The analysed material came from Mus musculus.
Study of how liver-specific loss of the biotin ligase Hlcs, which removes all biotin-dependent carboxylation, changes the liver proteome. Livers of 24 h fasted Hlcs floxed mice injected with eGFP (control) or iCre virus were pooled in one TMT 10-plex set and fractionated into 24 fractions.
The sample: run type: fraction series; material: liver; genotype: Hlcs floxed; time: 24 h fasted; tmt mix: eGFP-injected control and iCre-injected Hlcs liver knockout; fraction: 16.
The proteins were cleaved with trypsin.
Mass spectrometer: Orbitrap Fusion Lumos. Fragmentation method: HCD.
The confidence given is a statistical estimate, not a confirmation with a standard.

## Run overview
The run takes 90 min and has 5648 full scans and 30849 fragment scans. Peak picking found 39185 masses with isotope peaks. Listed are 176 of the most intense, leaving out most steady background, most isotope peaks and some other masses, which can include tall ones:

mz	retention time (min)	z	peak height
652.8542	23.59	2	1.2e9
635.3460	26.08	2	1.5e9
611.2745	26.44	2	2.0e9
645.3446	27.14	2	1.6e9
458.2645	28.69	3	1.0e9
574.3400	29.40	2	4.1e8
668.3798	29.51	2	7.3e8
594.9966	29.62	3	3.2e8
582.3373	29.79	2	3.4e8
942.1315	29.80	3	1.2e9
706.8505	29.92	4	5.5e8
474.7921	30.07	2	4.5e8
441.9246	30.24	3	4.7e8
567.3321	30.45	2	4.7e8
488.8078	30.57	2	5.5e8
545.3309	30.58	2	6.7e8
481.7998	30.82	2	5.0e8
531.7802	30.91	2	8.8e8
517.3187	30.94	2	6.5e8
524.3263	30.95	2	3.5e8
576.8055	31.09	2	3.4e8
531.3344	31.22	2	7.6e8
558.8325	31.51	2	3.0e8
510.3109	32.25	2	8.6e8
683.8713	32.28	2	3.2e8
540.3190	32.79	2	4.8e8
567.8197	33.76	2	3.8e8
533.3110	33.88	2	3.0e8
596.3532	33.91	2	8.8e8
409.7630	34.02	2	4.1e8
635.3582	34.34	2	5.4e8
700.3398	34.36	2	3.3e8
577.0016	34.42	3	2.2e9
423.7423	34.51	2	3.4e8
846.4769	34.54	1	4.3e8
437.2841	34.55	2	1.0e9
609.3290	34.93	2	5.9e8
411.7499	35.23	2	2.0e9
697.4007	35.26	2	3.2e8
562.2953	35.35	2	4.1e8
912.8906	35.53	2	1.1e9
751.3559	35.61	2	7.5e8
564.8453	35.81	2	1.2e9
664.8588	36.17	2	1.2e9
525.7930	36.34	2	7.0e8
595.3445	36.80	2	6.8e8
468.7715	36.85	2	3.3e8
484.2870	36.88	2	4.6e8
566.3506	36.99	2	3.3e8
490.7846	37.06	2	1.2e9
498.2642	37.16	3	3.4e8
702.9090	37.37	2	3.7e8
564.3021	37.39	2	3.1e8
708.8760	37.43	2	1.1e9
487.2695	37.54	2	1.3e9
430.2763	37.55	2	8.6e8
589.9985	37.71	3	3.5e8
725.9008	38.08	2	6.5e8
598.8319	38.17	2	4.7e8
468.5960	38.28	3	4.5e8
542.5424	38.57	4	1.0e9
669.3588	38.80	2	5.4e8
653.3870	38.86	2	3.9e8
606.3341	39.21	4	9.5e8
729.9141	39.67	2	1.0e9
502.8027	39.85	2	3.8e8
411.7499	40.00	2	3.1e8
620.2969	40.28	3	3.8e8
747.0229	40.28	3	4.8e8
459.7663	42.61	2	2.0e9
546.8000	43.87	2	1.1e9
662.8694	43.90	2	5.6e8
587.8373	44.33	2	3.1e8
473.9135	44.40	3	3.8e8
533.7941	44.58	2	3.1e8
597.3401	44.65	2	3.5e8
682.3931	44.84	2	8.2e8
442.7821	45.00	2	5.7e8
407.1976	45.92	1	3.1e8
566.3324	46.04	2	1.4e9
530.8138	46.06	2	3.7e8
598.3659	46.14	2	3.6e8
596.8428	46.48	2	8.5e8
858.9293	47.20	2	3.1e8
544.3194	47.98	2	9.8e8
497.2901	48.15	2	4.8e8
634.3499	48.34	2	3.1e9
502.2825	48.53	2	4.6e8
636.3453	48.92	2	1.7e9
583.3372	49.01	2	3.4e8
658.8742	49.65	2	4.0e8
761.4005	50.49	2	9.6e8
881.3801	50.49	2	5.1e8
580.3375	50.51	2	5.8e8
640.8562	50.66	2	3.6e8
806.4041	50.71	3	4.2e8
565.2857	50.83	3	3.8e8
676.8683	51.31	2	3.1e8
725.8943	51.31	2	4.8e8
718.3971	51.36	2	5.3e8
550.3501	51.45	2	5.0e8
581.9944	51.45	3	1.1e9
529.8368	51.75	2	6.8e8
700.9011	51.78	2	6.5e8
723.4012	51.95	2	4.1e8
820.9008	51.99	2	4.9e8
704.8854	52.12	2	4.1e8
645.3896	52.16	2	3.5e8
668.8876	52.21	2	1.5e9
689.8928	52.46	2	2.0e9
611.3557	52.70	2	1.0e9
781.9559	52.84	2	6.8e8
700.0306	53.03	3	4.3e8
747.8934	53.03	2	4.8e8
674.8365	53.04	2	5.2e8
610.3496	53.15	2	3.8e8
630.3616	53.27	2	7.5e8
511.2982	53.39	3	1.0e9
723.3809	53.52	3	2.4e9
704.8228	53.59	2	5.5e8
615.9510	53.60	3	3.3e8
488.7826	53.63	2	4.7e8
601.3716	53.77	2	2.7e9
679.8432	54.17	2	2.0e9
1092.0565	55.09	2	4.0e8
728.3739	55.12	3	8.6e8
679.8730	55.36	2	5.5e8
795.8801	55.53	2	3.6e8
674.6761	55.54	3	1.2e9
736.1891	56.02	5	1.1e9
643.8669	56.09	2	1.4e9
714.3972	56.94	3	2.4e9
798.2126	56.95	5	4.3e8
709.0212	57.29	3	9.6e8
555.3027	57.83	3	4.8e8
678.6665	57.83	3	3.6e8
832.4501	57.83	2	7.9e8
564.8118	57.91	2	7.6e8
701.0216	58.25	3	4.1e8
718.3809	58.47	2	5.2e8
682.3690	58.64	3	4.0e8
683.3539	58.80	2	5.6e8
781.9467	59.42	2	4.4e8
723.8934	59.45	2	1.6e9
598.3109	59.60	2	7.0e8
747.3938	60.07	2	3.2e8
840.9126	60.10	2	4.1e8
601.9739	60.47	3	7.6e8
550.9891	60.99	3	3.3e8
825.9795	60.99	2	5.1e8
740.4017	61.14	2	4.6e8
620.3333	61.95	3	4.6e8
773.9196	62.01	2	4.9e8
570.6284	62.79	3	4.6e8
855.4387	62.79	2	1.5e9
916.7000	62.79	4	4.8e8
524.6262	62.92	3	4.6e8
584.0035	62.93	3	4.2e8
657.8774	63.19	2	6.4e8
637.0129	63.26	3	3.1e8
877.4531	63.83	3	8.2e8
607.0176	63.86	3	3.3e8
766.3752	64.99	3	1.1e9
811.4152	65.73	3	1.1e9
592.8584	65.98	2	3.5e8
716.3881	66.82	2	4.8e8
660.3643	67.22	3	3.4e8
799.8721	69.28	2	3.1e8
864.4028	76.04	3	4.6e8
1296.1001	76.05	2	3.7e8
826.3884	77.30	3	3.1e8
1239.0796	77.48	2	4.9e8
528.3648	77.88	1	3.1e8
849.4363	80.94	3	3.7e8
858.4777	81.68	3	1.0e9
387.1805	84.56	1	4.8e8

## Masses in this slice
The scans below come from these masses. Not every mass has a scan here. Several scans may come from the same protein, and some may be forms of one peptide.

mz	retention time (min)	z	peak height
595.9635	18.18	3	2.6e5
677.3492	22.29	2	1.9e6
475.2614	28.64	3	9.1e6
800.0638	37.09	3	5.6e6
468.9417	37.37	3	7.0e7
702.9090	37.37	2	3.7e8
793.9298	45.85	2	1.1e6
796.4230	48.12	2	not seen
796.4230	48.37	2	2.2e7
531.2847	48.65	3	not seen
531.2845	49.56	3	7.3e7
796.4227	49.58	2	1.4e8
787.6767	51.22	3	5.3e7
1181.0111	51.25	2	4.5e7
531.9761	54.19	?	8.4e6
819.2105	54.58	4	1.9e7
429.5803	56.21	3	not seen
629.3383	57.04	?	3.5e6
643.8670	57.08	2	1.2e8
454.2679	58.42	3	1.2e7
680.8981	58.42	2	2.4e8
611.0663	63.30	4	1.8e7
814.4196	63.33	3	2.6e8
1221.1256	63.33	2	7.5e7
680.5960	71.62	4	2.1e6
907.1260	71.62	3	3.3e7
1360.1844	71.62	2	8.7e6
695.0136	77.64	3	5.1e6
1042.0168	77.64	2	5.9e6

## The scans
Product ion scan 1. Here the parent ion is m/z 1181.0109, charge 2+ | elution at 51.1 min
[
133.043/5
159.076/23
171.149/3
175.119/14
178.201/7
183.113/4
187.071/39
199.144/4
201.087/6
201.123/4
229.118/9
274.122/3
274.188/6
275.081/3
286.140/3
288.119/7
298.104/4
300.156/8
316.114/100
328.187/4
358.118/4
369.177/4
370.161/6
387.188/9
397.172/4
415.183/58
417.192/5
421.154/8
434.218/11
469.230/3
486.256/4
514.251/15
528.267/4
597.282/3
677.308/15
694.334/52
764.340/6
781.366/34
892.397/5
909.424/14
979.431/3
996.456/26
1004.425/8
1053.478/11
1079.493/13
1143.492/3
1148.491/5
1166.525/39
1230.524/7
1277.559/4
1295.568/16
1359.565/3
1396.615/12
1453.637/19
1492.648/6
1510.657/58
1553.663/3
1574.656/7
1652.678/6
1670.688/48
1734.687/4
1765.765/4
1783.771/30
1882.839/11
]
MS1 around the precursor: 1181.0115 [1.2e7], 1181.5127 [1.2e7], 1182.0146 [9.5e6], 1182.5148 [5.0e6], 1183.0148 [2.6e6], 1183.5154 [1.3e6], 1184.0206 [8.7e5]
Identified fragments: 175.119: y1, 274.188: y2, 434.218: y3, 597.282: y4, 694.334: y5, 781.366: y6, 909.424: y7, 996.456: y8, 1143.492: y9, 1230.524: y10, 1359.565: y11, 1574.656: y14, 1734.687: y15, 187.071: b2, 316.114: b3, 415.183: b4, 514.251: b5, 417.192: y3-NH3, 677.308: y5-NH3, 764.340: y6-NH3, 892.397: y7-NH3, 979.431: y8-NH3, 1079.493: y9-CH4SO, 1166.525: y10-CH4SO, 1295.568: y11-CH4SO, 1396.615: y12-CH4SO, 1453.637: y13-CH4SO, 1510.657: y14-CH4SO, 1670.688: y15-CH4SO, 1783.771: y16-CH4SO, 1882.839: y17-CH4SO, 298.104: b3-H2O, 397.172: b4-H2O, 159.076: a2, 288.119: a3, 387.188: a4, 486.256: a5, 171.149: VV-CO internal, 199.144: VV internal, 201.087: AE internal, 201.123: EV-CO internal, 229.118: EV internal, 274.122: LC(+57.02) internal, 275.081: C(+57.02)GG internal, 300.156: AEV internal, 328.187: EVV internal, 421.154: PYC(+57.02) internal, 133.043: imm(C(cam))
Call: DAEVVLC(+57.02)GGTESM(+15.99)SQSPYC(+57.02)VR (99%)
Source protein: 3-ketoacyl-CoA thiolase, mitochondrial (Acaa2, Q8BWT1)

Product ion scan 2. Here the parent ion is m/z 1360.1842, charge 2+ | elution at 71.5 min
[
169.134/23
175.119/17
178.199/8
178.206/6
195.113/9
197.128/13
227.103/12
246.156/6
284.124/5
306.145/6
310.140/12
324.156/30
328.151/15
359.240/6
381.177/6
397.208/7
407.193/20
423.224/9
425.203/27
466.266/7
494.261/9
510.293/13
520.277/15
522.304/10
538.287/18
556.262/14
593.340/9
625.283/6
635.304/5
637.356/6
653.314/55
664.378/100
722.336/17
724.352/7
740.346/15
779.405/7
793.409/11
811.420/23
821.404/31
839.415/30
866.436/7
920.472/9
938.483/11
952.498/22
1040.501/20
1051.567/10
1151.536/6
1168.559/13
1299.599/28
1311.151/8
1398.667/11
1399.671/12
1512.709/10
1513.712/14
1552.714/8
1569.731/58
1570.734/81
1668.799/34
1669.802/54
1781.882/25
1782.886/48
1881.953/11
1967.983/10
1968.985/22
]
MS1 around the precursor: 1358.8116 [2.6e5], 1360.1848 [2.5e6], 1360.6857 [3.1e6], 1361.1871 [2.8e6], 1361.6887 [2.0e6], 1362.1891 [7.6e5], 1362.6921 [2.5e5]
Identified fragments: 175.119: y1, 246.156: y2, 359.240: y3, 522.304: y4, 593.340: y5, 664.378: y6, 779.405: y7, 866.436: y8, 1040.501: y10, 1168.559: y11, 1299.599: y12, 1398.667: y13, 1512.709: y14, 1569.731: y15, 1668.799: y16, 1781.882: y17, 1967.983: y19, 197.128: b2, 423.224: b4, 637.356: b6, 839.415: b8, 938.483: b9, 1051.567: b10, 1151.536: y11-NH3, 1552.714: y15-NH3, 821.404: b8-H2O, 920.472: b9-H2O, 169.134: a2, 811.420: a8, 195.113: PP internal, 227.103: PE internal, 306.145: AAY internal, 310.140: PET-H2O internal, 324.156: PPE internal, 328.151: PET internal, 425.203: PPET internal, 538.287: PPETI internal, 556.262: PETID internal, 653.314: PPETID internal, 1399.671: y13 13C, 1513.712: y14 13C, 1570.734: y15 13C, 1669.802: y16 13C, 1782.886: y17 13C, 1968.985: y19 13C
Call: VPPETIDSVIVGNVMQSSSDAAYLAR (99%)
Source protein: 3-ketoacyl-CoA thiolase, mitochondrial (Acaa2, Q8BWT1)

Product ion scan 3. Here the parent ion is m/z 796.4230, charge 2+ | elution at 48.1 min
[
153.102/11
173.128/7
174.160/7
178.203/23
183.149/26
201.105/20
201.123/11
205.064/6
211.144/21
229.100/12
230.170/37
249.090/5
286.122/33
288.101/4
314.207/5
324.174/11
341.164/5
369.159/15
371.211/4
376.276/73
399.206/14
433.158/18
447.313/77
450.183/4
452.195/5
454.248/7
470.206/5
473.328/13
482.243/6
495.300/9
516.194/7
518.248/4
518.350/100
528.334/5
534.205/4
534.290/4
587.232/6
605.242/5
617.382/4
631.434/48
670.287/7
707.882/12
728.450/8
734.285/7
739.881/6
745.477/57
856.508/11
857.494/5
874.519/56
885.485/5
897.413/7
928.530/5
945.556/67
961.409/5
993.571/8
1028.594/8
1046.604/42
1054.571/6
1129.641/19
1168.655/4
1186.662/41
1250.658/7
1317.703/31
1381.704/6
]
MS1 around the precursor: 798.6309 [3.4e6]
Identified fragments: 376.276: y1, 447.313: y2, 518.350: y3, 631.434: y4, 745.477: y5, 874.519: y6, 945.556: y7, 1046.604: y8, 1250.658: y10, 1381.704: y11, 739.881: y12^2, 211.144: b2, 399.206: b4, 961.409: b9, 728.450: y5-NH3, 856.508: y6-H2O, 857.494: y6-NH3, 928.530: y7-NH3, 1028.594: y8-H2O, 1129.641: y9-CH4SO, 1186.662: y10-CH4SO, 1317.703: y11-CH4SO, 707.882: y12-CH4SO^2, 324.174: b3-H2O, 482.243: b5-CH4SO, 897.413: b9-CH4SO, 183.149: a2, 371.211: a4, 201.105: PM-CO internal, 205.064: GM(+15.99) internal, 229.100: PM internal, 249.090: M(+15.99)T internal, 286.122: PMG internal, 433.158: PMGM(+15.99) internal, 534.205: PMGM(+15.99)T internal, 605.242: PMGM(+15.99)TA internal, 230.170: tag ion
Call: LPMGM(+15.99)TAENLAAK(+229.16) (99%)
Source protein: 3-ketoacyl-CoA thiolase, mitochondrial (Acaa2, Q8BWT1)

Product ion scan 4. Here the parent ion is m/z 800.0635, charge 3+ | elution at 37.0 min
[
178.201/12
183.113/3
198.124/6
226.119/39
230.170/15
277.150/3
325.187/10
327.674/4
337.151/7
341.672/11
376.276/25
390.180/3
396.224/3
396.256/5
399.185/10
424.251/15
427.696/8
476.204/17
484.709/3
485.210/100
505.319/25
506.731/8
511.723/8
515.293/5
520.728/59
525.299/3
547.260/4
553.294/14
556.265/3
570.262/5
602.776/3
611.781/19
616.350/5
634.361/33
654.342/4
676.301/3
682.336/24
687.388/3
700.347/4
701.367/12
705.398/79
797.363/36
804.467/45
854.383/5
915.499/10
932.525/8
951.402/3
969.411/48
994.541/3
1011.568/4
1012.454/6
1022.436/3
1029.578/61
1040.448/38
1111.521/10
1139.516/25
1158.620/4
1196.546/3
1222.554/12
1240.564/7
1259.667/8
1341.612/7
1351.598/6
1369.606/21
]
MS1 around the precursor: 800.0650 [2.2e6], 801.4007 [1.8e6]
Identified fragments: 376.276: y1, 505.319: y2, 634.361: y3, 705.398: y4, 804.467: y5, 932.525: y6, 1029.578: y7, 515.293: y7^2, 1158.620: y8, 1259.667: y9, 424.251: b2, 553.294: b3, 277.150: b3^2, 682.336: b4, 341.672: b4^2, 797.363: b5, 399.185: b5^2, 854.383: b6, 427.696: b6^2, 969.411: b7, 485.210: b7^2, 1040.448: b8, 520.728: b8^2, 1139.516: b9, 570.262: b9^2, 1240.564: b10, 1369.606: b11, 616.350: y3-H2O, 687.388: y4-H2O, 915.499: y6-NH3, 1011.568: y7-H2O, 390.180: b5-H2O^2, 951.402: b7-H2O, 476.204: b7-H2O^2, 1022.436: b8-H2O, 511.723: b8-H2O^2, 1222.554: b10-H2O, 611.781: b10-H2O^2, 1351.598: b11-H2O, 676.301: b11-H2O^2, 396.256: a2, 525.299: a3, 654.342: a4, 1012.454: a8, 1111.521: a9, 1341.612: a11, 198.124: PQ-CO internal, 226.119: PQ internal, 325.187: PQV internal, 396.224: PQVA internal, 230.170: tag ion
Call: (+229.16)-GHEEN(+0.98)GDAVTEPQVAEEK(+229.16) (99%)
Source protein: ATP-binding cassette sub-family F member 2 (Abcf2, Q99LE6)

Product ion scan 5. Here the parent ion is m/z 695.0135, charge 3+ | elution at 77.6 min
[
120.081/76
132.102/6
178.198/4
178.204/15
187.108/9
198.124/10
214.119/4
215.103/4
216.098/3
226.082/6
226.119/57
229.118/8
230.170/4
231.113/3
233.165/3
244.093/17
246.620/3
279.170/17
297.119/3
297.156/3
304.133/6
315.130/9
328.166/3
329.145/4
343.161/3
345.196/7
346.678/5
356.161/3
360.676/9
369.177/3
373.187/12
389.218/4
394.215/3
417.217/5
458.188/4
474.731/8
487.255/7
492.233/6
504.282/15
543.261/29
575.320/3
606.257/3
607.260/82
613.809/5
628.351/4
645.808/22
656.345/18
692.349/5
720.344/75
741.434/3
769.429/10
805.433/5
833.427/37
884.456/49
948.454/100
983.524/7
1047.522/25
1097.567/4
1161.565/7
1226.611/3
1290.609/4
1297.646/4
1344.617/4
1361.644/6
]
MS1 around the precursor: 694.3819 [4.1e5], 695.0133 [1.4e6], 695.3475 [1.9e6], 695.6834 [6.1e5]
Identified fragments: 132.102: y1, 279.170: y2, 504.282: y4, 575.320: y5, 345.196: b1, 492.233: b2, 607.260: b3, 720.344: b4, 833.427: b5, 948.454: b6, 1047.522: b7, 1161.565: b8, 1290.609: b9, 1361.644: b10, 389.218: y3-H2O, 487.255: y4-NH3, 543.261: b3-CH4SO, 656.345: b4-CH4SO, 769.429: b5-CH4SO, 884.456: b6-CH4SO, 983.524: b7-CH4SO, 1097.567: b8-CH4SO, 1226.611: b9-CH4SO, 1297.646: b10-CH4SO, 1344.617: b10-NH3, 692.349: a4, 805.433: a5, 187.108: DV-CO internal, 198.124: PQ-CO internal, 214.119: VN internal, 215.103: DV internal, 216.098: NE-CO internal, 226.082: NE-H2O internal, 226.119: PQ internal, 229.118: DL internal, 244.093: NE internal, 297.119: NEA-H2O internal, 297.156: APQ internal, 315.130: NEA internal, 329.145: DVN internal, 343.161: VNE internal, 373.187: PQF internal, 458.188: DVNE internal, 120.081: imm(F), 230.170: tag ion
Call: (+229.16)-DM(+15.99)DLIDVNEAFAPQFL (99%)
Source protein: 3-ketoacyl-CoA thiolase, mitochondrial (Acaa2, Q8BWT1)

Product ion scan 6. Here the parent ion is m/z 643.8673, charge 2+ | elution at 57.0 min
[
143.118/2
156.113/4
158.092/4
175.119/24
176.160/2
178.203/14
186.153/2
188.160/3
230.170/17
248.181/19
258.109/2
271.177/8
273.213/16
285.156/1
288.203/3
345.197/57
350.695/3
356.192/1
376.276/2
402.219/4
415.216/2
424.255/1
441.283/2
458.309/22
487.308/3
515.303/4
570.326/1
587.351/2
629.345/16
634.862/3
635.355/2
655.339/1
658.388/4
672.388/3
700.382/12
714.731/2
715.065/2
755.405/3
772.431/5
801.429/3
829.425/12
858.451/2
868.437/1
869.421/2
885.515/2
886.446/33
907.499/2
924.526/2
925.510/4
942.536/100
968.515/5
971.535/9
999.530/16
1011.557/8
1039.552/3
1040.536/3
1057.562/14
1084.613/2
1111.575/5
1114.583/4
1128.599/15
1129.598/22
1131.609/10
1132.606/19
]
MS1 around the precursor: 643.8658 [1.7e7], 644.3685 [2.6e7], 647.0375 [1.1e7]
Identified fragments: 175.119: y1, 288.203: y2, 458.309: y4, 587.351: y5, 658.388: y6, 772.431: y7, 885.515: y8, 942.536: y9, 345.197: b1, 402.219: b2, 515.303: b3, 629.345: b4, 700.382: b5, 829.425: b6, 886.446: b7, 999.530: b8, 158.092: y1-NH3, 271.177: y2-NH3, 441.283: y4-NH3, 570.326: y5-NH3, 755.405: y7-NH3, 924.526: y9-H2O, 925.510: y9-NH3, 868.437: b7-H2O, 869.421: b7-NH3, 487.308: a3, 672.388: a5, 801.429: a6, 858.451: a7, 971.535: a8, 634.862: p-H2O^2, 635.355: p-NH3^2, 258.109: AEG internal, 285.156: GLN internal, 356.192: GLNA internal, 230.170: tag ion
Call: (+229.16)-DGLNAEGLLR (99%)
Source protein: Regucalcin (Rgn, Q64374)

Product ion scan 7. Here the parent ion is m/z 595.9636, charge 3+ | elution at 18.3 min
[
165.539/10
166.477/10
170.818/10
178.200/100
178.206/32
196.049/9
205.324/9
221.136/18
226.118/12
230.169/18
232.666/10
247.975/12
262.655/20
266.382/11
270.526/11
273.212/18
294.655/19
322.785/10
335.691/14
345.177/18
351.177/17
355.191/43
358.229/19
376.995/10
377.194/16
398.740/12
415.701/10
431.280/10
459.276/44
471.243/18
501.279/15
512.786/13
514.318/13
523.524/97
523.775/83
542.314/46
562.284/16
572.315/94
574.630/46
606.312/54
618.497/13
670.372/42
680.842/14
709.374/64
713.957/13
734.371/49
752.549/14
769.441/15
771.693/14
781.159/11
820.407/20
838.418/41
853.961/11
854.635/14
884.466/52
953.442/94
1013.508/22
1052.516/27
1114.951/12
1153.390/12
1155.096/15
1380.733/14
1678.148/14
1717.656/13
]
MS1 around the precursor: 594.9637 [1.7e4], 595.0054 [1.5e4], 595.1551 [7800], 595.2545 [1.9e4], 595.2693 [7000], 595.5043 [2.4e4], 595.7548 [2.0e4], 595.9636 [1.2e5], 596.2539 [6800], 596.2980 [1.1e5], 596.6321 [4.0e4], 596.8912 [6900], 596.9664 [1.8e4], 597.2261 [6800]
Identified fragments: 345.177: y3, 501.279: y4, 572.315: y5, 709.374: y6, 355.191: y6^2, 838.418: y7, 953.442: y8, 1052.516: y9, 358.229: b1, 459.276: b2, 606.312: b3, 734.371: b4, 820.407: y7-H2O, 542.314: b3-CH4SO, 670.372: b4-CH4SO, 769.441: b5-CH4SO, 884.466: b6-CH4SO, 1013.508: b7-CH4SO, 431.280: a2, 574.630: p-CH4SO^3, 230.169: tag ion
Call: (+229.16)-QTM(+15.99)QVDEHARPQT (99%)
Source protein: 3-ketoacyl-CoA thiolase, mitochondrial (Acaa2, Q8BWT1)

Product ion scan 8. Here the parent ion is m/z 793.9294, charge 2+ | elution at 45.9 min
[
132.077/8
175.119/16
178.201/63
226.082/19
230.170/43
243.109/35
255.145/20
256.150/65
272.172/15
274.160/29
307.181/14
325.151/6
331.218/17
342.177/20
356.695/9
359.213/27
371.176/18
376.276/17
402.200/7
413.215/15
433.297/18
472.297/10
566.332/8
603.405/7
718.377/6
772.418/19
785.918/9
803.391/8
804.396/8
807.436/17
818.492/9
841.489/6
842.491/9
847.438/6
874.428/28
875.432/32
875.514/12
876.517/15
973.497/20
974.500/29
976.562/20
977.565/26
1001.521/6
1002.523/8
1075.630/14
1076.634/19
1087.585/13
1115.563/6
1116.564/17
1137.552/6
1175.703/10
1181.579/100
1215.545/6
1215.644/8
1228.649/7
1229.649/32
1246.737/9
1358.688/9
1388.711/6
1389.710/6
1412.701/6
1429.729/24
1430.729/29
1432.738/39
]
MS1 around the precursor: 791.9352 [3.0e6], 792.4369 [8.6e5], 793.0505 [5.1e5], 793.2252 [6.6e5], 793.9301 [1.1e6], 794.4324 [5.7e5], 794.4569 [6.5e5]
Identified fragments: 175.119: y1, 272.172: y2, 841.489: y8, 1001.521: y9, 1115.563: y10, 1228.649: y11, 359.213: b1, 472.297: b2, 803.391: b5, 874.428: b6, 973.497: b7, 255.145: y2-NH3, 331.218: a1, 230.170: tag ion, 804.396: b5 13C
Call: (+229.16)-ELNC(+57.02)GAVIQTPR (99%)
Source protein: CD5 antigen-like (Cd5l, Q9QWK4)

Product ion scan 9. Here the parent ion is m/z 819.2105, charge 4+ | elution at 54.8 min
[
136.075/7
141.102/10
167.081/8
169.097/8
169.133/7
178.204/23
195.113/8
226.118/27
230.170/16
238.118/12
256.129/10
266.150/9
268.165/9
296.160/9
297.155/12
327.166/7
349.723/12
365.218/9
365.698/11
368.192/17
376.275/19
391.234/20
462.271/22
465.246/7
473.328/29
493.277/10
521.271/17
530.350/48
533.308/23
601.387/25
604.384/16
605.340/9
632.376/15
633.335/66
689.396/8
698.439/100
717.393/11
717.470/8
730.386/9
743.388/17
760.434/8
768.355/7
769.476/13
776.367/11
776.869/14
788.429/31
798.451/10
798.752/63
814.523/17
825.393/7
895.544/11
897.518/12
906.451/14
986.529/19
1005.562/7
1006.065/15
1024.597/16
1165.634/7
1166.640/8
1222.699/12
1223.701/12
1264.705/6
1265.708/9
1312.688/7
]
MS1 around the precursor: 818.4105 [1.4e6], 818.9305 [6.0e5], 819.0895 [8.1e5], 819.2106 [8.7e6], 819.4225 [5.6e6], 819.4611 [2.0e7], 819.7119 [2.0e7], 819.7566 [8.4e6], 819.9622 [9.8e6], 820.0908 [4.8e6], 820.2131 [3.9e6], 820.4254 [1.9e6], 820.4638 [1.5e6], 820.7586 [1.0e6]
Identified fragments: 376.275: y1, 1265.708: y15^2, 743.388: b6, 906.451: b7, 136.075: imm(Y), 230.170: tag ion
Call: (+229.16)-AANEAGYFNEEM(+15.99)APIEVK(+229.16)TK(+229.16)K(+229.16) isolated at M+1 (30%); none of these (70%)
Source protein: 3-ketoacyl-CoA thiolase, mitochondrial (Acaa2, Q8BWT1), if the peptide is right

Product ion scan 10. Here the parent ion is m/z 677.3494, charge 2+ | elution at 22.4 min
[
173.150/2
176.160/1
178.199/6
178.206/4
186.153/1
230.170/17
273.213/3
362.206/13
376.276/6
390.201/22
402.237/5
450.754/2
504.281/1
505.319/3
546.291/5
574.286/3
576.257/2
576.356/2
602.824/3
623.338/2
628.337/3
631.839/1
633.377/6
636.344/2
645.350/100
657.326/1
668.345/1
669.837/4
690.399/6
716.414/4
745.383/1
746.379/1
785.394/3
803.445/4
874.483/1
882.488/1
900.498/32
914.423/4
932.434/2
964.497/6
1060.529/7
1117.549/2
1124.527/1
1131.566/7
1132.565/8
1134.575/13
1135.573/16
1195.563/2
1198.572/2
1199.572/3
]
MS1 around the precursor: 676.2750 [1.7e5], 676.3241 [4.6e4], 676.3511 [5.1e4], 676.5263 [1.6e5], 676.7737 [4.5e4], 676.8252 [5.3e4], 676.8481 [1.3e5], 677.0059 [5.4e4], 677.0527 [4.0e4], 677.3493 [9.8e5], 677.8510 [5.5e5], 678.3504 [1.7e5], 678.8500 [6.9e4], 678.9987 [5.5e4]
Identified fragments: 376.276: y1, 505.319: y2, 576.356: y3, 633.377: y4, 964.497: y7, 390.201: b1, 574.286: b3, 716.414: y5-CH4SO, 803.445: y6-CH4SO, 900.498: y7-CH4SO, 657.326: b4-CH4SO, 914.423: b7-CH4SO, 362.206: a1, 546.291: a3, 645.350: p-CH4SO^2, 668.345: p-H2O^2, 230.170: tag ion
Call: (+229.16)-C(+57.02)PSM(+15.99)GAEK(+229.16) (99%)
Source protein: Glycylpeptide N-tetradecanoyltransferase 1 (Nmt1, O70310)

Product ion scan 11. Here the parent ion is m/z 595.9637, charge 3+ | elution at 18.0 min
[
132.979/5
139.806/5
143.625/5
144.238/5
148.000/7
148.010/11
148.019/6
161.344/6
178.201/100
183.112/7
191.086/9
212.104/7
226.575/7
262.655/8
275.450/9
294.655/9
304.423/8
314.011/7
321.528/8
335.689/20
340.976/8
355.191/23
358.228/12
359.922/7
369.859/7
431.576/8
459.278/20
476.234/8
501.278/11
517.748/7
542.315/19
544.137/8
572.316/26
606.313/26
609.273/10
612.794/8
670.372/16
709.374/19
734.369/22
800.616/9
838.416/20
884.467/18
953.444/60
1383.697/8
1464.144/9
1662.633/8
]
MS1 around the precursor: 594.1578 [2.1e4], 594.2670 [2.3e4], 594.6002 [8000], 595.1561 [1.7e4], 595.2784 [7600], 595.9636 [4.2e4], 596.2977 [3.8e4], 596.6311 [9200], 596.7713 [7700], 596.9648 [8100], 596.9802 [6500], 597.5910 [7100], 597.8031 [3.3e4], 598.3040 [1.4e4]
The same precursor as scan 7 and at about the same time. The peaks in common include scan 7's b3, b4, y4, y5, y6, y6^2, y7 and y8.
Identified fragments: 501.278: y4, 572.316: y5, 709.374: y6, 355.191: y6^2, 838.416: y7, 953.444: y8, 358.228: b1, 459.278: b2, 606.313: b3, 734.369: b4, 542.315: b3-CH4SO, 670.372: b4-CH4SO, 884.467: b6-CH4SO
Call: (+229.16)-QTM(+15.99)QVDEHARPQT (99%)
Source protein: 3-ketoacyl-CoA thiolase, mitochondrial (Acaa2, Q8BWT1)

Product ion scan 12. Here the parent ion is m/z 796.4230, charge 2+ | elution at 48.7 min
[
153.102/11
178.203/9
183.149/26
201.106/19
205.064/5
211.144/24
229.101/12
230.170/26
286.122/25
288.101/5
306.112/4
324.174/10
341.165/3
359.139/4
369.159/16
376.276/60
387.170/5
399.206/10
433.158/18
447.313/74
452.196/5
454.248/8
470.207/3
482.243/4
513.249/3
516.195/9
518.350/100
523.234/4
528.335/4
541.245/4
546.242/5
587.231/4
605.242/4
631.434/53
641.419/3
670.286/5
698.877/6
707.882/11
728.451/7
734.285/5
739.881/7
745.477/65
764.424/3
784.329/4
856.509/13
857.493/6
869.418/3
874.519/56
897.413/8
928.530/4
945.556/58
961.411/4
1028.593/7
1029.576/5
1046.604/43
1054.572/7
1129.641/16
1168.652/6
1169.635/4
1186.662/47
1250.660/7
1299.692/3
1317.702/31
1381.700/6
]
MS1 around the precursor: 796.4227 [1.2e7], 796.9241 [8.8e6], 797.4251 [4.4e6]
The same precursor as scan 3. The peaks in common include scan 3's y4, y5, y6, y7, y8, y10, y11 and y12^2.
Identified fragments: 376.276: y1, 447.313: y2, 518.350: y3, 631.434: y4, 745.477: y5, 874.519: y6, 945.556: y7, 1046.604: y8, 1250.660: y10, 1381.700: y11, 739.881: y12^2, 211.144: b2, 399.206: b4, 546.242: b5, 961.411: b9, 728.451: y5-NH3, 856.509: y6-H2O, 857.493: y6-NH3, 928.530: y7-NH3, 1028.593: y8-H2O, 1029.576: y8-NH3, 1129.641: y9-CH4SO, 1186.662: y10-CH4SO, 1317.702: y11-CH4SO, 707.882: y12-CH4SO^2, 324.174: b3-H2O, 482.243: b5-CH4SO, 897.413: b9-CH4SO, 183.149: a2, 764.424: p-CH4SO^2, 201.106: PM-CO internal, 205.064: GM(+15.99) internal, 229.101: PM internal, 286.122: PMG internal, 288.101: GM(+15.99)T-H2O internal, 306.112: GM(+15.99)T internal, 433.158: PMGM(+15.99) internal, 605.242: PMGM(+15.99)TA internal, 230.170: tag ion
Call: LPMGM(+15.99)TAENLAAK(+229.16) (99%)
Source protein: 3-ketoacyl-CoA thiolase, mitochondrial (Acaa2, Q8BWT1)

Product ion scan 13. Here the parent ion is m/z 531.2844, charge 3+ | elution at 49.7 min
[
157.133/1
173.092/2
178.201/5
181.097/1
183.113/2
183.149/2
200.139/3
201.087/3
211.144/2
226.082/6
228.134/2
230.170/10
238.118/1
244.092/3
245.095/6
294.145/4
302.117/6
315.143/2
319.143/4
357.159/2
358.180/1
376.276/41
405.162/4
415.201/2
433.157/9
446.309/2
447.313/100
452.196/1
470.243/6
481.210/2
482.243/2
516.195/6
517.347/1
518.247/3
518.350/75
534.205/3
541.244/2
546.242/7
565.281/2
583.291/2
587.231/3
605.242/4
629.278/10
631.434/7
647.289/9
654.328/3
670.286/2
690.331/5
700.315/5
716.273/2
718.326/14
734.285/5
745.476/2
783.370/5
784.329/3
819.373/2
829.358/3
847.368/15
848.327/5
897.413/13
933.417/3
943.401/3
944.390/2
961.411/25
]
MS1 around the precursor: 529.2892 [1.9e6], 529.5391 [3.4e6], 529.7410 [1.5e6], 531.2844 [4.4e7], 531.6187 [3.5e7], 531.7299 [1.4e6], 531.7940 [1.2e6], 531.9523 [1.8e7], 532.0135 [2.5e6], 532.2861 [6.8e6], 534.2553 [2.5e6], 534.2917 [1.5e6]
Same neutral mass as scan 3, in a different charge state, but 2 min later. A modification may sit on another residue here, which would move the fragments between the two sites. Shared peaks include scan 3's b2, b9, y1, y2, y3, y4 and y5.
Identified fragments: 376.276: y1, 447.313: y2, 518.350: y3, 631.434: y4, 745.476: y5, 211.144: b2, 358.180: b3, 415.201: b4, 546.242: b5, 647.289: b6, 718.326: b7, 847.368: b8, 961.411: b9, 482.243: b5-CH4SO, 583.291: b6-CH4SO, 629.278: b6-H2O, 654.328: b7-CH4SO, 700.315: b7-H2O, 783.370: b8-CH4SO, 829.358: b8-H2O, 897.413: b9-CH4SO, 943.401: b9-H2O, 944.390: b9-NH3, 183.149: a2, 518.247: a5, 690.331: a7, 819.373: a8, 933.417: a9, 173.092: TA internal, 200.139: NL-CO internal, 201.087: AE internal, 226.082: EN-H2O internal, 228.134: NL internal, 244.092: EN internal, 245.095: PM(+15.99) internal, 302.117: PM(+15.99)G internal, 433.157: PM(+15.99)GM internal, 534.205: PM(+15.99)GMT internal, 605.242: PM(+15.99)GMTA internal, 230.170: tag ion
Call: LPM(+15.99)GMTAENLAAK(+229.16) (95%)
Source protein: 3-ketoacyl-CoA thiolase, mitochondrial (Acaa2, Q8BWT1)

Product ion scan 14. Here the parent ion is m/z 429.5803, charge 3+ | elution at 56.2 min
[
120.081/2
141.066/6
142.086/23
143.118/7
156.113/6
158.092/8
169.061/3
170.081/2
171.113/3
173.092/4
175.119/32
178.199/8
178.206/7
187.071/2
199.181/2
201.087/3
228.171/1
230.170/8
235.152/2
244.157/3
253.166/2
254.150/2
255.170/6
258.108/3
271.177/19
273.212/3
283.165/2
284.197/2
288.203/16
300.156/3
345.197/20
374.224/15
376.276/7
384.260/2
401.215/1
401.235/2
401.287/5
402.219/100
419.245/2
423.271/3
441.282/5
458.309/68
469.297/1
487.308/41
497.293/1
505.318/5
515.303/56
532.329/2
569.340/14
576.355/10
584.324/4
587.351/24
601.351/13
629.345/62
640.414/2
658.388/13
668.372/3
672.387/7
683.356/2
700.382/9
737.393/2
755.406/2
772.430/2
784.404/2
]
The same neutral mass as scan 6, in a different charge state. Recurring here: that scan's b4, b5, y1, y2, y4, y5, y6 and y7.
Identified fragments: 175.119: y1, 288.203: y2, 401.287: y3, 458.309: y4, 587.351: y5, 658.388: y6, 772.430: y7, 345.197: b1, 402.219: b2, 515.303: b3, 629.345: b4, 700.382: b5, 158.092: y1-NH3, 271.177: y2-NH3, 384.260: y3-NH3, 441.282: y4-NH3, 569.340: y5-H2O, 755.406: y7-NH3, 497.293: b3-H2O, 683.356: b5-NH3, 374.224: a2, 487.308: a3, 601.351: a4, 672.387: a5, 143.118: GL-CO internal, 169.061: EG-H2O internal, 171.113: GL internal, 173.092: AE-CO internal, 187.071: EG internal, 201.087: AE internal, 258.108: AEG internal, 284.197: GLL internal, 300.156: EGL internal, 230.170: tag ion
Call: (+229.16)-DGLNAEGLLR (99%)
Source protein: Regucalcin (Rgn, Q64374)

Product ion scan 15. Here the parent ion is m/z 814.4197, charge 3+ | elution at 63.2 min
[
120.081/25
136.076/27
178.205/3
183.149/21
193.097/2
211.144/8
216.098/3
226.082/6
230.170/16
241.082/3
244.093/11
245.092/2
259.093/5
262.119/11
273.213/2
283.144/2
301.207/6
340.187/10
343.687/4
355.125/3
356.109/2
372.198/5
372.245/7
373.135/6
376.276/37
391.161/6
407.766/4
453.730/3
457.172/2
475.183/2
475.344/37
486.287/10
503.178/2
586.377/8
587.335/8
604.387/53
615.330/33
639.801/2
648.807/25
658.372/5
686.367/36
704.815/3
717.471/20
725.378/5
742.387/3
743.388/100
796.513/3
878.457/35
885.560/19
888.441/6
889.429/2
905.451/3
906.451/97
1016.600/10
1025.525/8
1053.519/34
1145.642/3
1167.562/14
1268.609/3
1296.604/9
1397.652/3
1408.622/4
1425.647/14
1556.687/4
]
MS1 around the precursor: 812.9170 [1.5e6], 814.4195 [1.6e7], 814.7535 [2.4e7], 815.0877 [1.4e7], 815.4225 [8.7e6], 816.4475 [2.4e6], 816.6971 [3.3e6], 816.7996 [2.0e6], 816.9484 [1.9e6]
Identified fragments: 376.276: y1, 475.344: y2, 604.387: y3, 717.471: y4, 407.766: y5^2, 885.560: y6, 1016.600: y7, 1145.642: y8, 301.207: b1, 372.245: b2, 486.287: b3, 615.330: b4, 686.367: b5, 743.388: b6, 906.451: b7, 1053.519: b8, 1167.562: b9, 1296.604: b10, 1425.647: b11, 1556.687: b12, 586.377: y3-H2O, 796.513: y5-H2O, 905.451: y14-NH3^2, 725.378: b6-H2O, 888.441: b7-H2O, 889.429: b7-NH3, 1408.622: b11-NH3, 273.213: a1, 587.335: a4, 658.372: a5, 878.457: a7, 1025.525: a8, 1268.609: a10, 1397.652: a11, 183.149: PI-CO internal, 211.144: PI internal, 216.098: NE-CO internal, 226.082: NE-H2O internal, 241.082: EE-H2O internal, 244.093: NE internal, 259.093: EE internal, 262.119: FN internal, 340.187: PIE internal, 355.125: NEE-H2O internal, 373.135: NEE internal, 391.161: FNE internal, 120.081: imm(F), 136.076: imm(Y), 230.170: tag ion
Call: (+229.16)-AANEAGYFNEEMAPIEVK(+229.16) (99%)
Source protein: 3-ketoacyl-CoA thiolase, mitochondrial (Acaa2, Q8BWT1)

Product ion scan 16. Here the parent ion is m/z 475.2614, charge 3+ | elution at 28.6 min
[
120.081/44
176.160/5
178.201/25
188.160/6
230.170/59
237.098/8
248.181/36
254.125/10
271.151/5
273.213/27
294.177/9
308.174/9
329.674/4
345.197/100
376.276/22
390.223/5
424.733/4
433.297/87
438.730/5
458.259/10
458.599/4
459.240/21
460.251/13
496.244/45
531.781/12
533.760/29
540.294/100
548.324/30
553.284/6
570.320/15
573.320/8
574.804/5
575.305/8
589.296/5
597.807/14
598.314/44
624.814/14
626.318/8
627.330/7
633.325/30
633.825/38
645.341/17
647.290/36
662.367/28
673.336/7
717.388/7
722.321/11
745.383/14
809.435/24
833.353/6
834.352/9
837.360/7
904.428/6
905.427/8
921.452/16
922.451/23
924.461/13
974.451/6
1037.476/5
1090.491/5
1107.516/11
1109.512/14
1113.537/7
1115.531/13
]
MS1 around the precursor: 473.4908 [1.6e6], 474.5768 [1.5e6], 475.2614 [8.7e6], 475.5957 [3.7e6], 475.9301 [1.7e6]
Identified fragments: 376.276: y1, 433.297: y2, 548.324: y3, 662.367: y4, 809.435: y5, 540.294: y7^2, 345.197: b1, 459.240: b2, 308.174: b3^2, 438.730: b5^2, 496.244: b6^2, 645.341: y4-NH3, 531.781: y7-NH3^2, 598.314: b3-NH3, 745.383: b4-NH3, 974.451: b6-NH3, 271.151: NR internal, 120.081: imm(F), 230.170: tag ion
Call: (+229.16)-N(+0.98)NRFNDGK(+229.16) (99%)
Source protein: Regucalcin (Rgn, Q64374)

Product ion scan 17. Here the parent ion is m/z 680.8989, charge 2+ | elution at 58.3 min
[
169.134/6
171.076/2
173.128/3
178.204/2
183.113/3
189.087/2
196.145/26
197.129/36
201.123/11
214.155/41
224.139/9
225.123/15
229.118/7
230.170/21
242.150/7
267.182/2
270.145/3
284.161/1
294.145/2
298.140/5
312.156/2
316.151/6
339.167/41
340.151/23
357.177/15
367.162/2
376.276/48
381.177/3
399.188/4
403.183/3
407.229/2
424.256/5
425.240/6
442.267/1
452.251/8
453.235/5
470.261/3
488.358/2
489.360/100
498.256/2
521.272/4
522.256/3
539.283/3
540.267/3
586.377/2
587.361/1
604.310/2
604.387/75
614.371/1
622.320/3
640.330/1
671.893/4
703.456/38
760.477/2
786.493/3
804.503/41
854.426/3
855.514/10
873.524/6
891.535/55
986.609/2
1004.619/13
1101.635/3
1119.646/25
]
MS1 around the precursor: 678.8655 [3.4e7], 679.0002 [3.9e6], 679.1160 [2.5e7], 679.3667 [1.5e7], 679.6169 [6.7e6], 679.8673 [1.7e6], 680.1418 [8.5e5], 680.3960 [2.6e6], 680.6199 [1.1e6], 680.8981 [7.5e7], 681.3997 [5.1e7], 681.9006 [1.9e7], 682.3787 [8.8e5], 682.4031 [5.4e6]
Identified fragments: 376.276: y1, 489.360: y2, 604.387: y3, 703.456: y4, 804.503: y5, 891.535: y6, 1004.619: y7, 1119.646: y8, 242.150: b2, 357.177: b3, 470.261: b4, 586.377: y3-H2O, 587.361: y3-NH3, 786.493: y5-H2O, 873.524: y6-H2O, 986.609: y7-H2O, 1101.635: y8-H2O, 224.139: b2-H2O, 225.123: b2-NH3, 339.167: b3-H2O, 340.151: b3-NH3, 452.251: b4-H2O, 453.235: b4-NH3, 539.283: b5-H2O, 540.267: b5-NH3, 640.330: b6-H2O, 854.426: b8-H2O, 214.155: a2, 442.267: a4, 671.893: p-H2O^2, 171.076: ST-H2O internal, 173.128: LS-CO internal, 183.113: LS-H2O internal, 189.087: ST internal, 201.123: LS internal, 229.118: ID internal, 298.140: DLS-H2O internal, 316.151: DLS internal, 403.183: STVD internal, 230.170: tag ion
Call: QIDLSTVDLK(+229.16) (99%)
Source protein: Mesencephalic astrocyte-derived neurotrophic factor (Manf, Q9CXI5)

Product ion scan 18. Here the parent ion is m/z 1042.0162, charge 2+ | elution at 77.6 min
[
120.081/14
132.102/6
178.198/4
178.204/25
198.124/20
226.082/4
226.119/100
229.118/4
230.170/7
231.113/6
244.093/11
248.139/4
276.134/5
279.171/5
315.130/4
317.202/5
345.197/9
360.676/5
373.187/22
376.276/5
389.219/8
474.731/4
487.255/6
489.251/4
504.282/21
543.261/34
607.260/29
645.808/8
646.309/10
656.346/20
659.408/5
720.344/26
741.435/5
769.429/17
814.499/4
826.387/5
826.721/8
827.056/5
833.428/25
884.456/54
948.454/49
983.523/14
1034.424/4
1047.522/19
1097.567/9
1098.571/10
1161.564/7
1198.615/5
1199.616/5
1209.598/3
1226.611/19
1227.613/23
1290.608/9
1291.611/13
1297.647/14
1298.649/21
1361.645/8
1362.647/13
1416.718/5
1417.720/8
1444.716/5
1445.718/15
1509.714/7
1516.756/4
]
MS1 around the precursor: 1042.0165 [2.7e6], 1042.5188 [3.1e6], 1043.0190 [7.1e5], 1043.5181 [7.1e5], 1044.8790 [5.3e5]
Same neutral mass as scan 5, in a different charge state and at about the same time. The peaks in common include that scan's b6, b7, b8, b9, b10, y1, y2 and y4.
Identified fragments: 132.102: y1, 279.171: y2, 504.282: y4, 345.197: b1, 607.260: b3, 720.344: b4, 833.428: b5, 948.454: b6, 1047.522: b7, 1161.564: b8, 1290.608: b9, 1361.645: b10, 389.219: y3-H2O, 487.255: y4-NH3, 543.261: b3-CH4SO, 656.346: b4-CH4SO, 769.429: b5-CH4SO, 884.456: b6-CH4SO, 983.523: b7-CH4SO, 1097.567: b8-CH4SO, 1226.611: b9-CH4SO, 1297.647: b10-CH4SO, 1444.716: b11-CH4SO, 317.202: a1, 315.130: NEA internal, 373.187: PQF internal, 120.081: imm(F), 230.170: tag ion, 1098.571: b8-CH4SO 13C, 1227.613: b9-CH4SO 13C, 1291.611: b9 13C, 1298.649: b10-CH4SO 13C, 1362.647: b10 13C
Call: (+229.16)-DM(+15.99)DLIDVNEAFAPQFL (99%)
Source protein: 3-ketoacyl-CoA thiolase, mitochondrial (Acaa2, Q8BWT1)

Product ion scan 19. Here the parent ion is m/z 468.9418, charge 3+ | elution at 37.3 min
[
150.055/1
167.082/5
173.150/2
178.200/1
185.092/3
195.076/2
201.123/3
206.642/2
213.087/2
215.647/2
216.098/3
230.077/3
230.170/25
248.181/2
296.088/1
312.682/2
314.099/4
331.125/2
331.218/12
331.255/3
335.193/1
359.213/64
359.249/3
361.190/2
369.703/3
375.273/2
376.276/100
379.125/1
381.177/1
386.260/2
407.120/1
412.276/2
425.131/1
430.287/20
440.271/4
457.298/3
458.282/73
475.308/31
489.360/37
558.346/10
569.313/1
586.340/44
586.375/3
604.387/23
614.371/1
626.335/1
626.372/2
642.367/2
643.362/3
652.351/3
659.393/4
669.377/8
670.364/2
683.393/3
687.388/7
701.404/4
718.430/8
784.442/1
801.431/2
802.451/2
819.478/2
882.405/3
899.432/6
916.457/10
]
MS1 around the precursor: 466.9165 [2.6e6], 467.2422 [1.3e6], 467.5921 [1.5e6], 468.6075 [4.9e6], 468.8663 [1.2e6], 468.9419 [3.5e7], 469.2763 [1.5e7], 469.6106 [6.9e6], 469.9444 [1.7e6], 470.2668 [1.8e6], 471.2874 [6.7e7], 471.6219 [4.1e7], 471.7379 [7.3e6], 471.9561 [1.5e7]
Identified fragments: 376.276: y1, 489.360: y2, 604.387: y3, 718.430: y4, 819.478: y5, 359.213: b1, 458.282: b2, 586.340: b3, 687.388: b4, 801.431: b5, 916.457: b6, 359.249: y1-NH3, 586.375: y3-H2O, 701.404: y4-NH3, 802.451: y5-NH3, 440.271: b2-H2O, 569.313: b3-NH3, 669.377: b4-H2O, 670.364: b4-NH3, 899.432: b6-NH3, 331.218: a1, 430.287: a2, 558.346: a3, 659.393: a4, 216.098: TN internal, 230.077: ND internal, 331.125: TND internal, 230.170: tag ion
Call: (+229.16)-EVQTNDLK(+229.16) (99%)
Source protein: Small ribosomal subunit protein eS1 (Rps3a, P97351)

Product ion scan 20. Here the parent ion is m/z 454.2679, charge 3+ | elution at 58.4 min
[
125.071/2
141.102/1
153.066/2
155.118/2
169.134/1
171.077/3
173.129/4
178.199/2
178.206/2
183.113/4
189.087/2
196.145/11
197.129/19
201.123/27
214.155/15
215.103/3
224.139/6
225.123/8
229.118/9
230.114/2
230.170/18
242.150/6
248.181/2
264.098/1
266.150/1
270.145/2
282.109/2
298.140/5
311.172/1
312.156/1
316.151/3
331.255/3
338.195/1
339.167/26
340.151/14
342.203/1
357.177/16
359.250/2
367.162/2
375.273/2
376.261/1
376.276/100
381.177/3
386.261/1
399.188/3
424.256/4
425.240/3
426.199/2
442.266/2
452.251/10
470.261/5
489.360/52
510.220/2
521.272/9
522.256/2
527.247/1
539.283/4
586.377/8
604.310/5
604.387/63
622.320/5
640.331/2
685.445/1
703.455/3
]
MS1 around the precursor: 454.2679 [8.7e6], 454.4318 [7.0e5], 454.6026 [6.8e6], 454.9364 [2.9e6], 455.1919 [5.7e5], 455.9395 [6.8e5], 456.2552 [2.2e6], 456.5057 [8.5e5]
Same neutral mass as scan 17, in a different charge state and at about the same time. Recurring here: scan 17's b2, b3, b4, y1, y2, y3 and y4.
Identified fragments: 376.276: y1, 489.360: y2, 604.387: y3, 703.455: y4, 242.150: b2, 357.177: b3, 470.261: b4, 359.250: y1-NH3, 586.377: y3-H2O, 685.445: y4-H2O, 224.139: b2-H2O, 225.123: b2-NH3, 339.167: b3-H2O, 340.151: b3-NH3, 452.251: b4-H2O, 539.283: b5-H2O, 640.331: b6-H2O, 214.155: a2, 442.266: a4, 171.077: ST-H2O internal, 173.129: LS-CO internal, 183.113: LS-H2O internal, 189.087: ST internal, 201.123: LS internal, 215.103: VD internal, 229.118: ID internal, 298.140: DLS-H2O internal, 316.151: DLS internal, 342.203: IDL internal, 230.170: tag ion
Call: QIDLSTVDLK(+229.16) (99%)
Source protein: Mesencephalic astrocyte-derived neurotrophic factor (Manf, Q9CXI5)

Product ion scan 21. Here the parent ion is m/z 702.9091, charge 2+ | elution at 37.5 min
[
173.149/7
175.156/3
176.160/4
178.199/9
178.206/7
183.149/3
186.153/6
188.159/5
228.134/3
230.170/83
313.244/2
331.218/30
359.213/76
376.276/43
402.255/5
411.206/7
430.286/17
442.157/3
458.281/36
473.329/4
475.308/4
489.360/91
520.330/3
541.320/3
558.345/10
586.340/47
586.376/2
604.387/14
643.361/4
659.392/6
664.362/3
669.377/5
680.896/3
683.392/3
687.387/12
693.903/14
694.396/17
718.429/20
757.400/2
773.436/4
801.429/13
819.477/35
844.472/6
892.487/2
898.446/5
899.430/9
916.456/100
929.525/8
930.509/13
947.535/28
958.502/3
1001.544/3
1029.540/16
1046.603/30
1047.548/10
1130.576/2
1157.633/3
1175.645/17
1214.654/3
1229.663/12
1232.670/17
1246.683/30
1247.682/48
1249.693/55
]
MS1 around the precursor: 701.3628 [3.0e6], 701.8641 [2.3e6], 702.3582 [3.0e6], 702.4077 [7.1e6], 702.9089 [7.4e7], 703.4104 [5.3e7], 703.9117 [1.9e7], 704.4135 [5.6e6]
The same neutral mass as scan 19, in a different charge state and at about the same time. Shared peaks include that scan's b4, b5, b6, y1, y2, y3, y4 and y5.
Identified fragments: 376.276: y1, 489.360: y2, 604.387: y3, 718.429: y4, 819.477: y5, 947.535: y6, 1046.603: y7, 359.213: b1, 458.281: b2, 586.340: b3, 687.387: b4, 801.429: b5, 916.456: b6, 1029.540: b7, 586.376: y3-H2O, 929.525: y6-H2O, 930.509: y6-NH3, 669.377: b4-H2O, 898.446: b6-H2O, 899.430: b6-NH3, 331.218: a1, 430.286: a2, 558.345: a3, 659.392: a4, 773.436: a5, 1001.544: a7, 693.903: p-H2O^2, 694.396: p-NH3^2, 228.134: VQ internal, 230.170: tag ion
Call: (+229.16)-EVQTNDLK(+229.16) (99%)
Source protein: Small ribosomal subunit protein eS1 (Rps3a, P97351)

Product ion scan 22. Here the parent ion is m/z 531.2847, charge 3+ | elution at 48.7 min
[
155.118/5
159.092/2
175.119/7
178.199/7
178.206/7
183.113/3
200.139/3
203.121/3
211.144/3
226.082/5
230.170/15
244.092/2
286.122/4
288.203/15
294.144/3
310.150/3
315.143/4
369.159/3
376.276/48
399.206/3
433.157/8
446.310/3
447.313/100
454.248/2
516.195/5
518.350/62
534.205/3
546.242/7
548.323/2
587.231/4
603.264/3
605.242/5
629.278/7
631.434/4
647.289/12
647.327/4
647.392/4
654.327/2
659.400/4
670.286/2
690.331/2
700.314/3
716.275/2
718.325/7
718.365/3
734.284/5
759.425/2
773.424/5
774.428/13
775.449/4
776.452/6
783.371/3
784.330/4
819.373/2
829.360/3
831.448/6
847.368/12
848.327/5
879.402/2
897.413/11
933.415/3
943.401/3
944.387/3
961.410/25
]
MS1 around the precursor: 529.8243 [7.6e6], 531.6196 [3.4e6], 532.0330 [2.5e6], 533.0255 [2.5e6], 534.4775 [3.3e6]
Same neutral mass as scan 3, at another charge. Recurring here: that scan's b2, b4, b9, y1, y2, y3 and y4.
Identified fragments: 376.276: y1, 447.313: y2, 518.350: y3, 631.434: y4, 211.144: b2, 399.206: b4, 546.242: b5, 647.289: b6, 718.325: b7, 847.368: b8, 961.410: b9, 629.278: b6-H2O, 654.327: b7-CH4SO, 700.314: b7-H2O, 783.371: b8-CH4SO, 829.360: b8-H2O, 897.413: b9-CH4SO, 943.401: b9-H2O, 944.387: b9-NH3, 690.331: a7, 819.373: a8, 933.415: a9, 226.082: EN-H2O internal, 244.092: EN internal, 286.122: PMG internal, 433.157: PMGM(+15.99) internal, 534.205: PMGM(+15.99)T internal, 605.242: PMGM(+15.99)TA internal, 230.170: tag ion
Call: LPMGM(+15.99)TAENLAAK(+229.16) (90%); LPM(+15.99)GMTAENLAAK(+229.16) (10%)
The fragments leave the site open.
Source protein: 3-ketoacyl-CoA thiolase, mitochondrial (Acaa2, Q8BWT1)

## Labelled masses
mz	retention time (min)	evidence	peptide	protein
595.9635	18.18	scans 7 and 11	(+229.16)-QTM(+15.99)QVDEHARPQT	Acaa2
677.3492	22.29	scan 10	(+229.16)-C(+57.02)PSM(+15.99)GAEK(+229.16)	Nmt1
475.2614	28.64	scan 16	(+229.16)-N(+0.98)NRFNDGK(+229.16)	Rgn
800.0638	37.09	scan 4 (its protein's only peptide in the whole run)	(+229.16)-GHEEN(+0.98)GDAVTEPQVAEEK(+229.16)	Abcf2 (rests on one peptide)
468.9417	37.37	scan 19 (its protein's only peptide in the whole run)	(+229.16)-EVQTNDLK(+229.16)	Rps3a (rests on one peptide)
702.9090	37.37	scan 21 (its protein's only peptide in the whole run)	(+229.16)-EVQTNDLK(+229.16)	Rps3a (rests on one peptide)
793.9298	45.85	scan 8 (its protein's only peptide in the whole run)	(+229.16)-ELNC(+57.02)GAVIQTPR	Cd5l (rests on one peptide)
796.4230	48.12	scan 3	LPMGM(+15.99)TAENLAAK(+229.16)	Acaa2
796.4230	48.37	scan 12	LPMGM(+15.99)TAENLAAK(+229.16)	Acaa2
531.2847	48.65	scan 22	LPMGM(+15.99)TAENLAAK(+229.16) (site uncertain)	Acaa2
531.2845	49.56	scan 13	LPM(+15.99)GMTAENLAAK(+229.16)	Acaa2
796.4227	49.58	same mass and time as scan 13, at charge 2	LPM(+15.99)GMTAENLAAK(+229.16)	Acaa2
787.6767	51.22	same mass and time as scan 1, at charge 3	DAEVVLC(+57.02)GGTESM(+15.99)SQSPYC(+57.02)VR	Acaa2
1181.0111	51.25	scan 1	DAEVVLC(+57.02)GGTESM(+15.99)SQSPYC(+57.02)VR	Acaa2
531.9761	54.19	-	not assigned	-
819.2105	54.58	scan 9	(+229.16)-AANEAGYFNEEM(+15.99)APIEVK(+229.16)TK(+229.16)K(+229.16) isolated at M+1 (only a guess)	Acaa2, if the peptide is right
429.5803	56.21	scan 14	(+229.16)-DGLNAEGLLR	Rgn
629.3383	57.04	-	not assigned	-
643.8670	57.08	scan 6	(+229.16)-DGLNAEGLLR	Rgn
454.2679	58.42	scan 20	QIDLSTVDLK(+229.16)	Manf
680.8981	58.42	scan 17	QIDLSTVDLK(+229.16)	Manf
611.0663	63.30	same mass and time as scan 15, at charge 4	(+229.16)-AANEAGYFNEEMAPIEVK(+229.16)	Acaa2
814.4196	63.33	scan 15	(+229.16)-AANEAGYFNEEMAPIEVK(+229.16)	Acaa2
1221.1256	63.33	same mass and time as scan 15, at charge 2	(+229.16)-AANEAGYFNEEMAPIEVK(+229.16)	Acaa2
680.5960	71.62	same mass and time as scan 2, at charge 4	VPPETIDSVIVGNVMQSSSDAAYLAR	Acaa2
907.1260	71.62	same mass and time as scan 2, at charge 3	VPPETIDSVIVGNVMQSSSDAAYLAR	Acaa2
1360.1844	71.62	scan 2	VPPETIDSVIVGNVMQSSSDAAYLAR	Acaa2
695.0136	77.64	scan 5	(+229.16)-DM(+15.99)DLIDVNEAFAPQFL	Acaa2
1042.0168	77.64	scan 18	(+229.16)-DM(+15.99)DLIDVNEAFAPQFL	Acaa2

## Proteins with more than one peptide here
- Scans 1, 2, 3, 5, 7, 11, 12, 13, 15, 18 and 22: 6 peptides of 3-ketoacyl-CoA thiolase, mitochondrial (Acaa2, Q8BWT1). These scans cover residues 46-71, 110-130, 159-171, 192-209, 215-227 and 313-328 of its 397 residues. Scan 9 may belong here too.
- Scans 6, 14 and 16: 2 peptides of Regucalcin (Rgn, Q64374). These scans cover residues 99-106 and 265-274 of its 299 residues.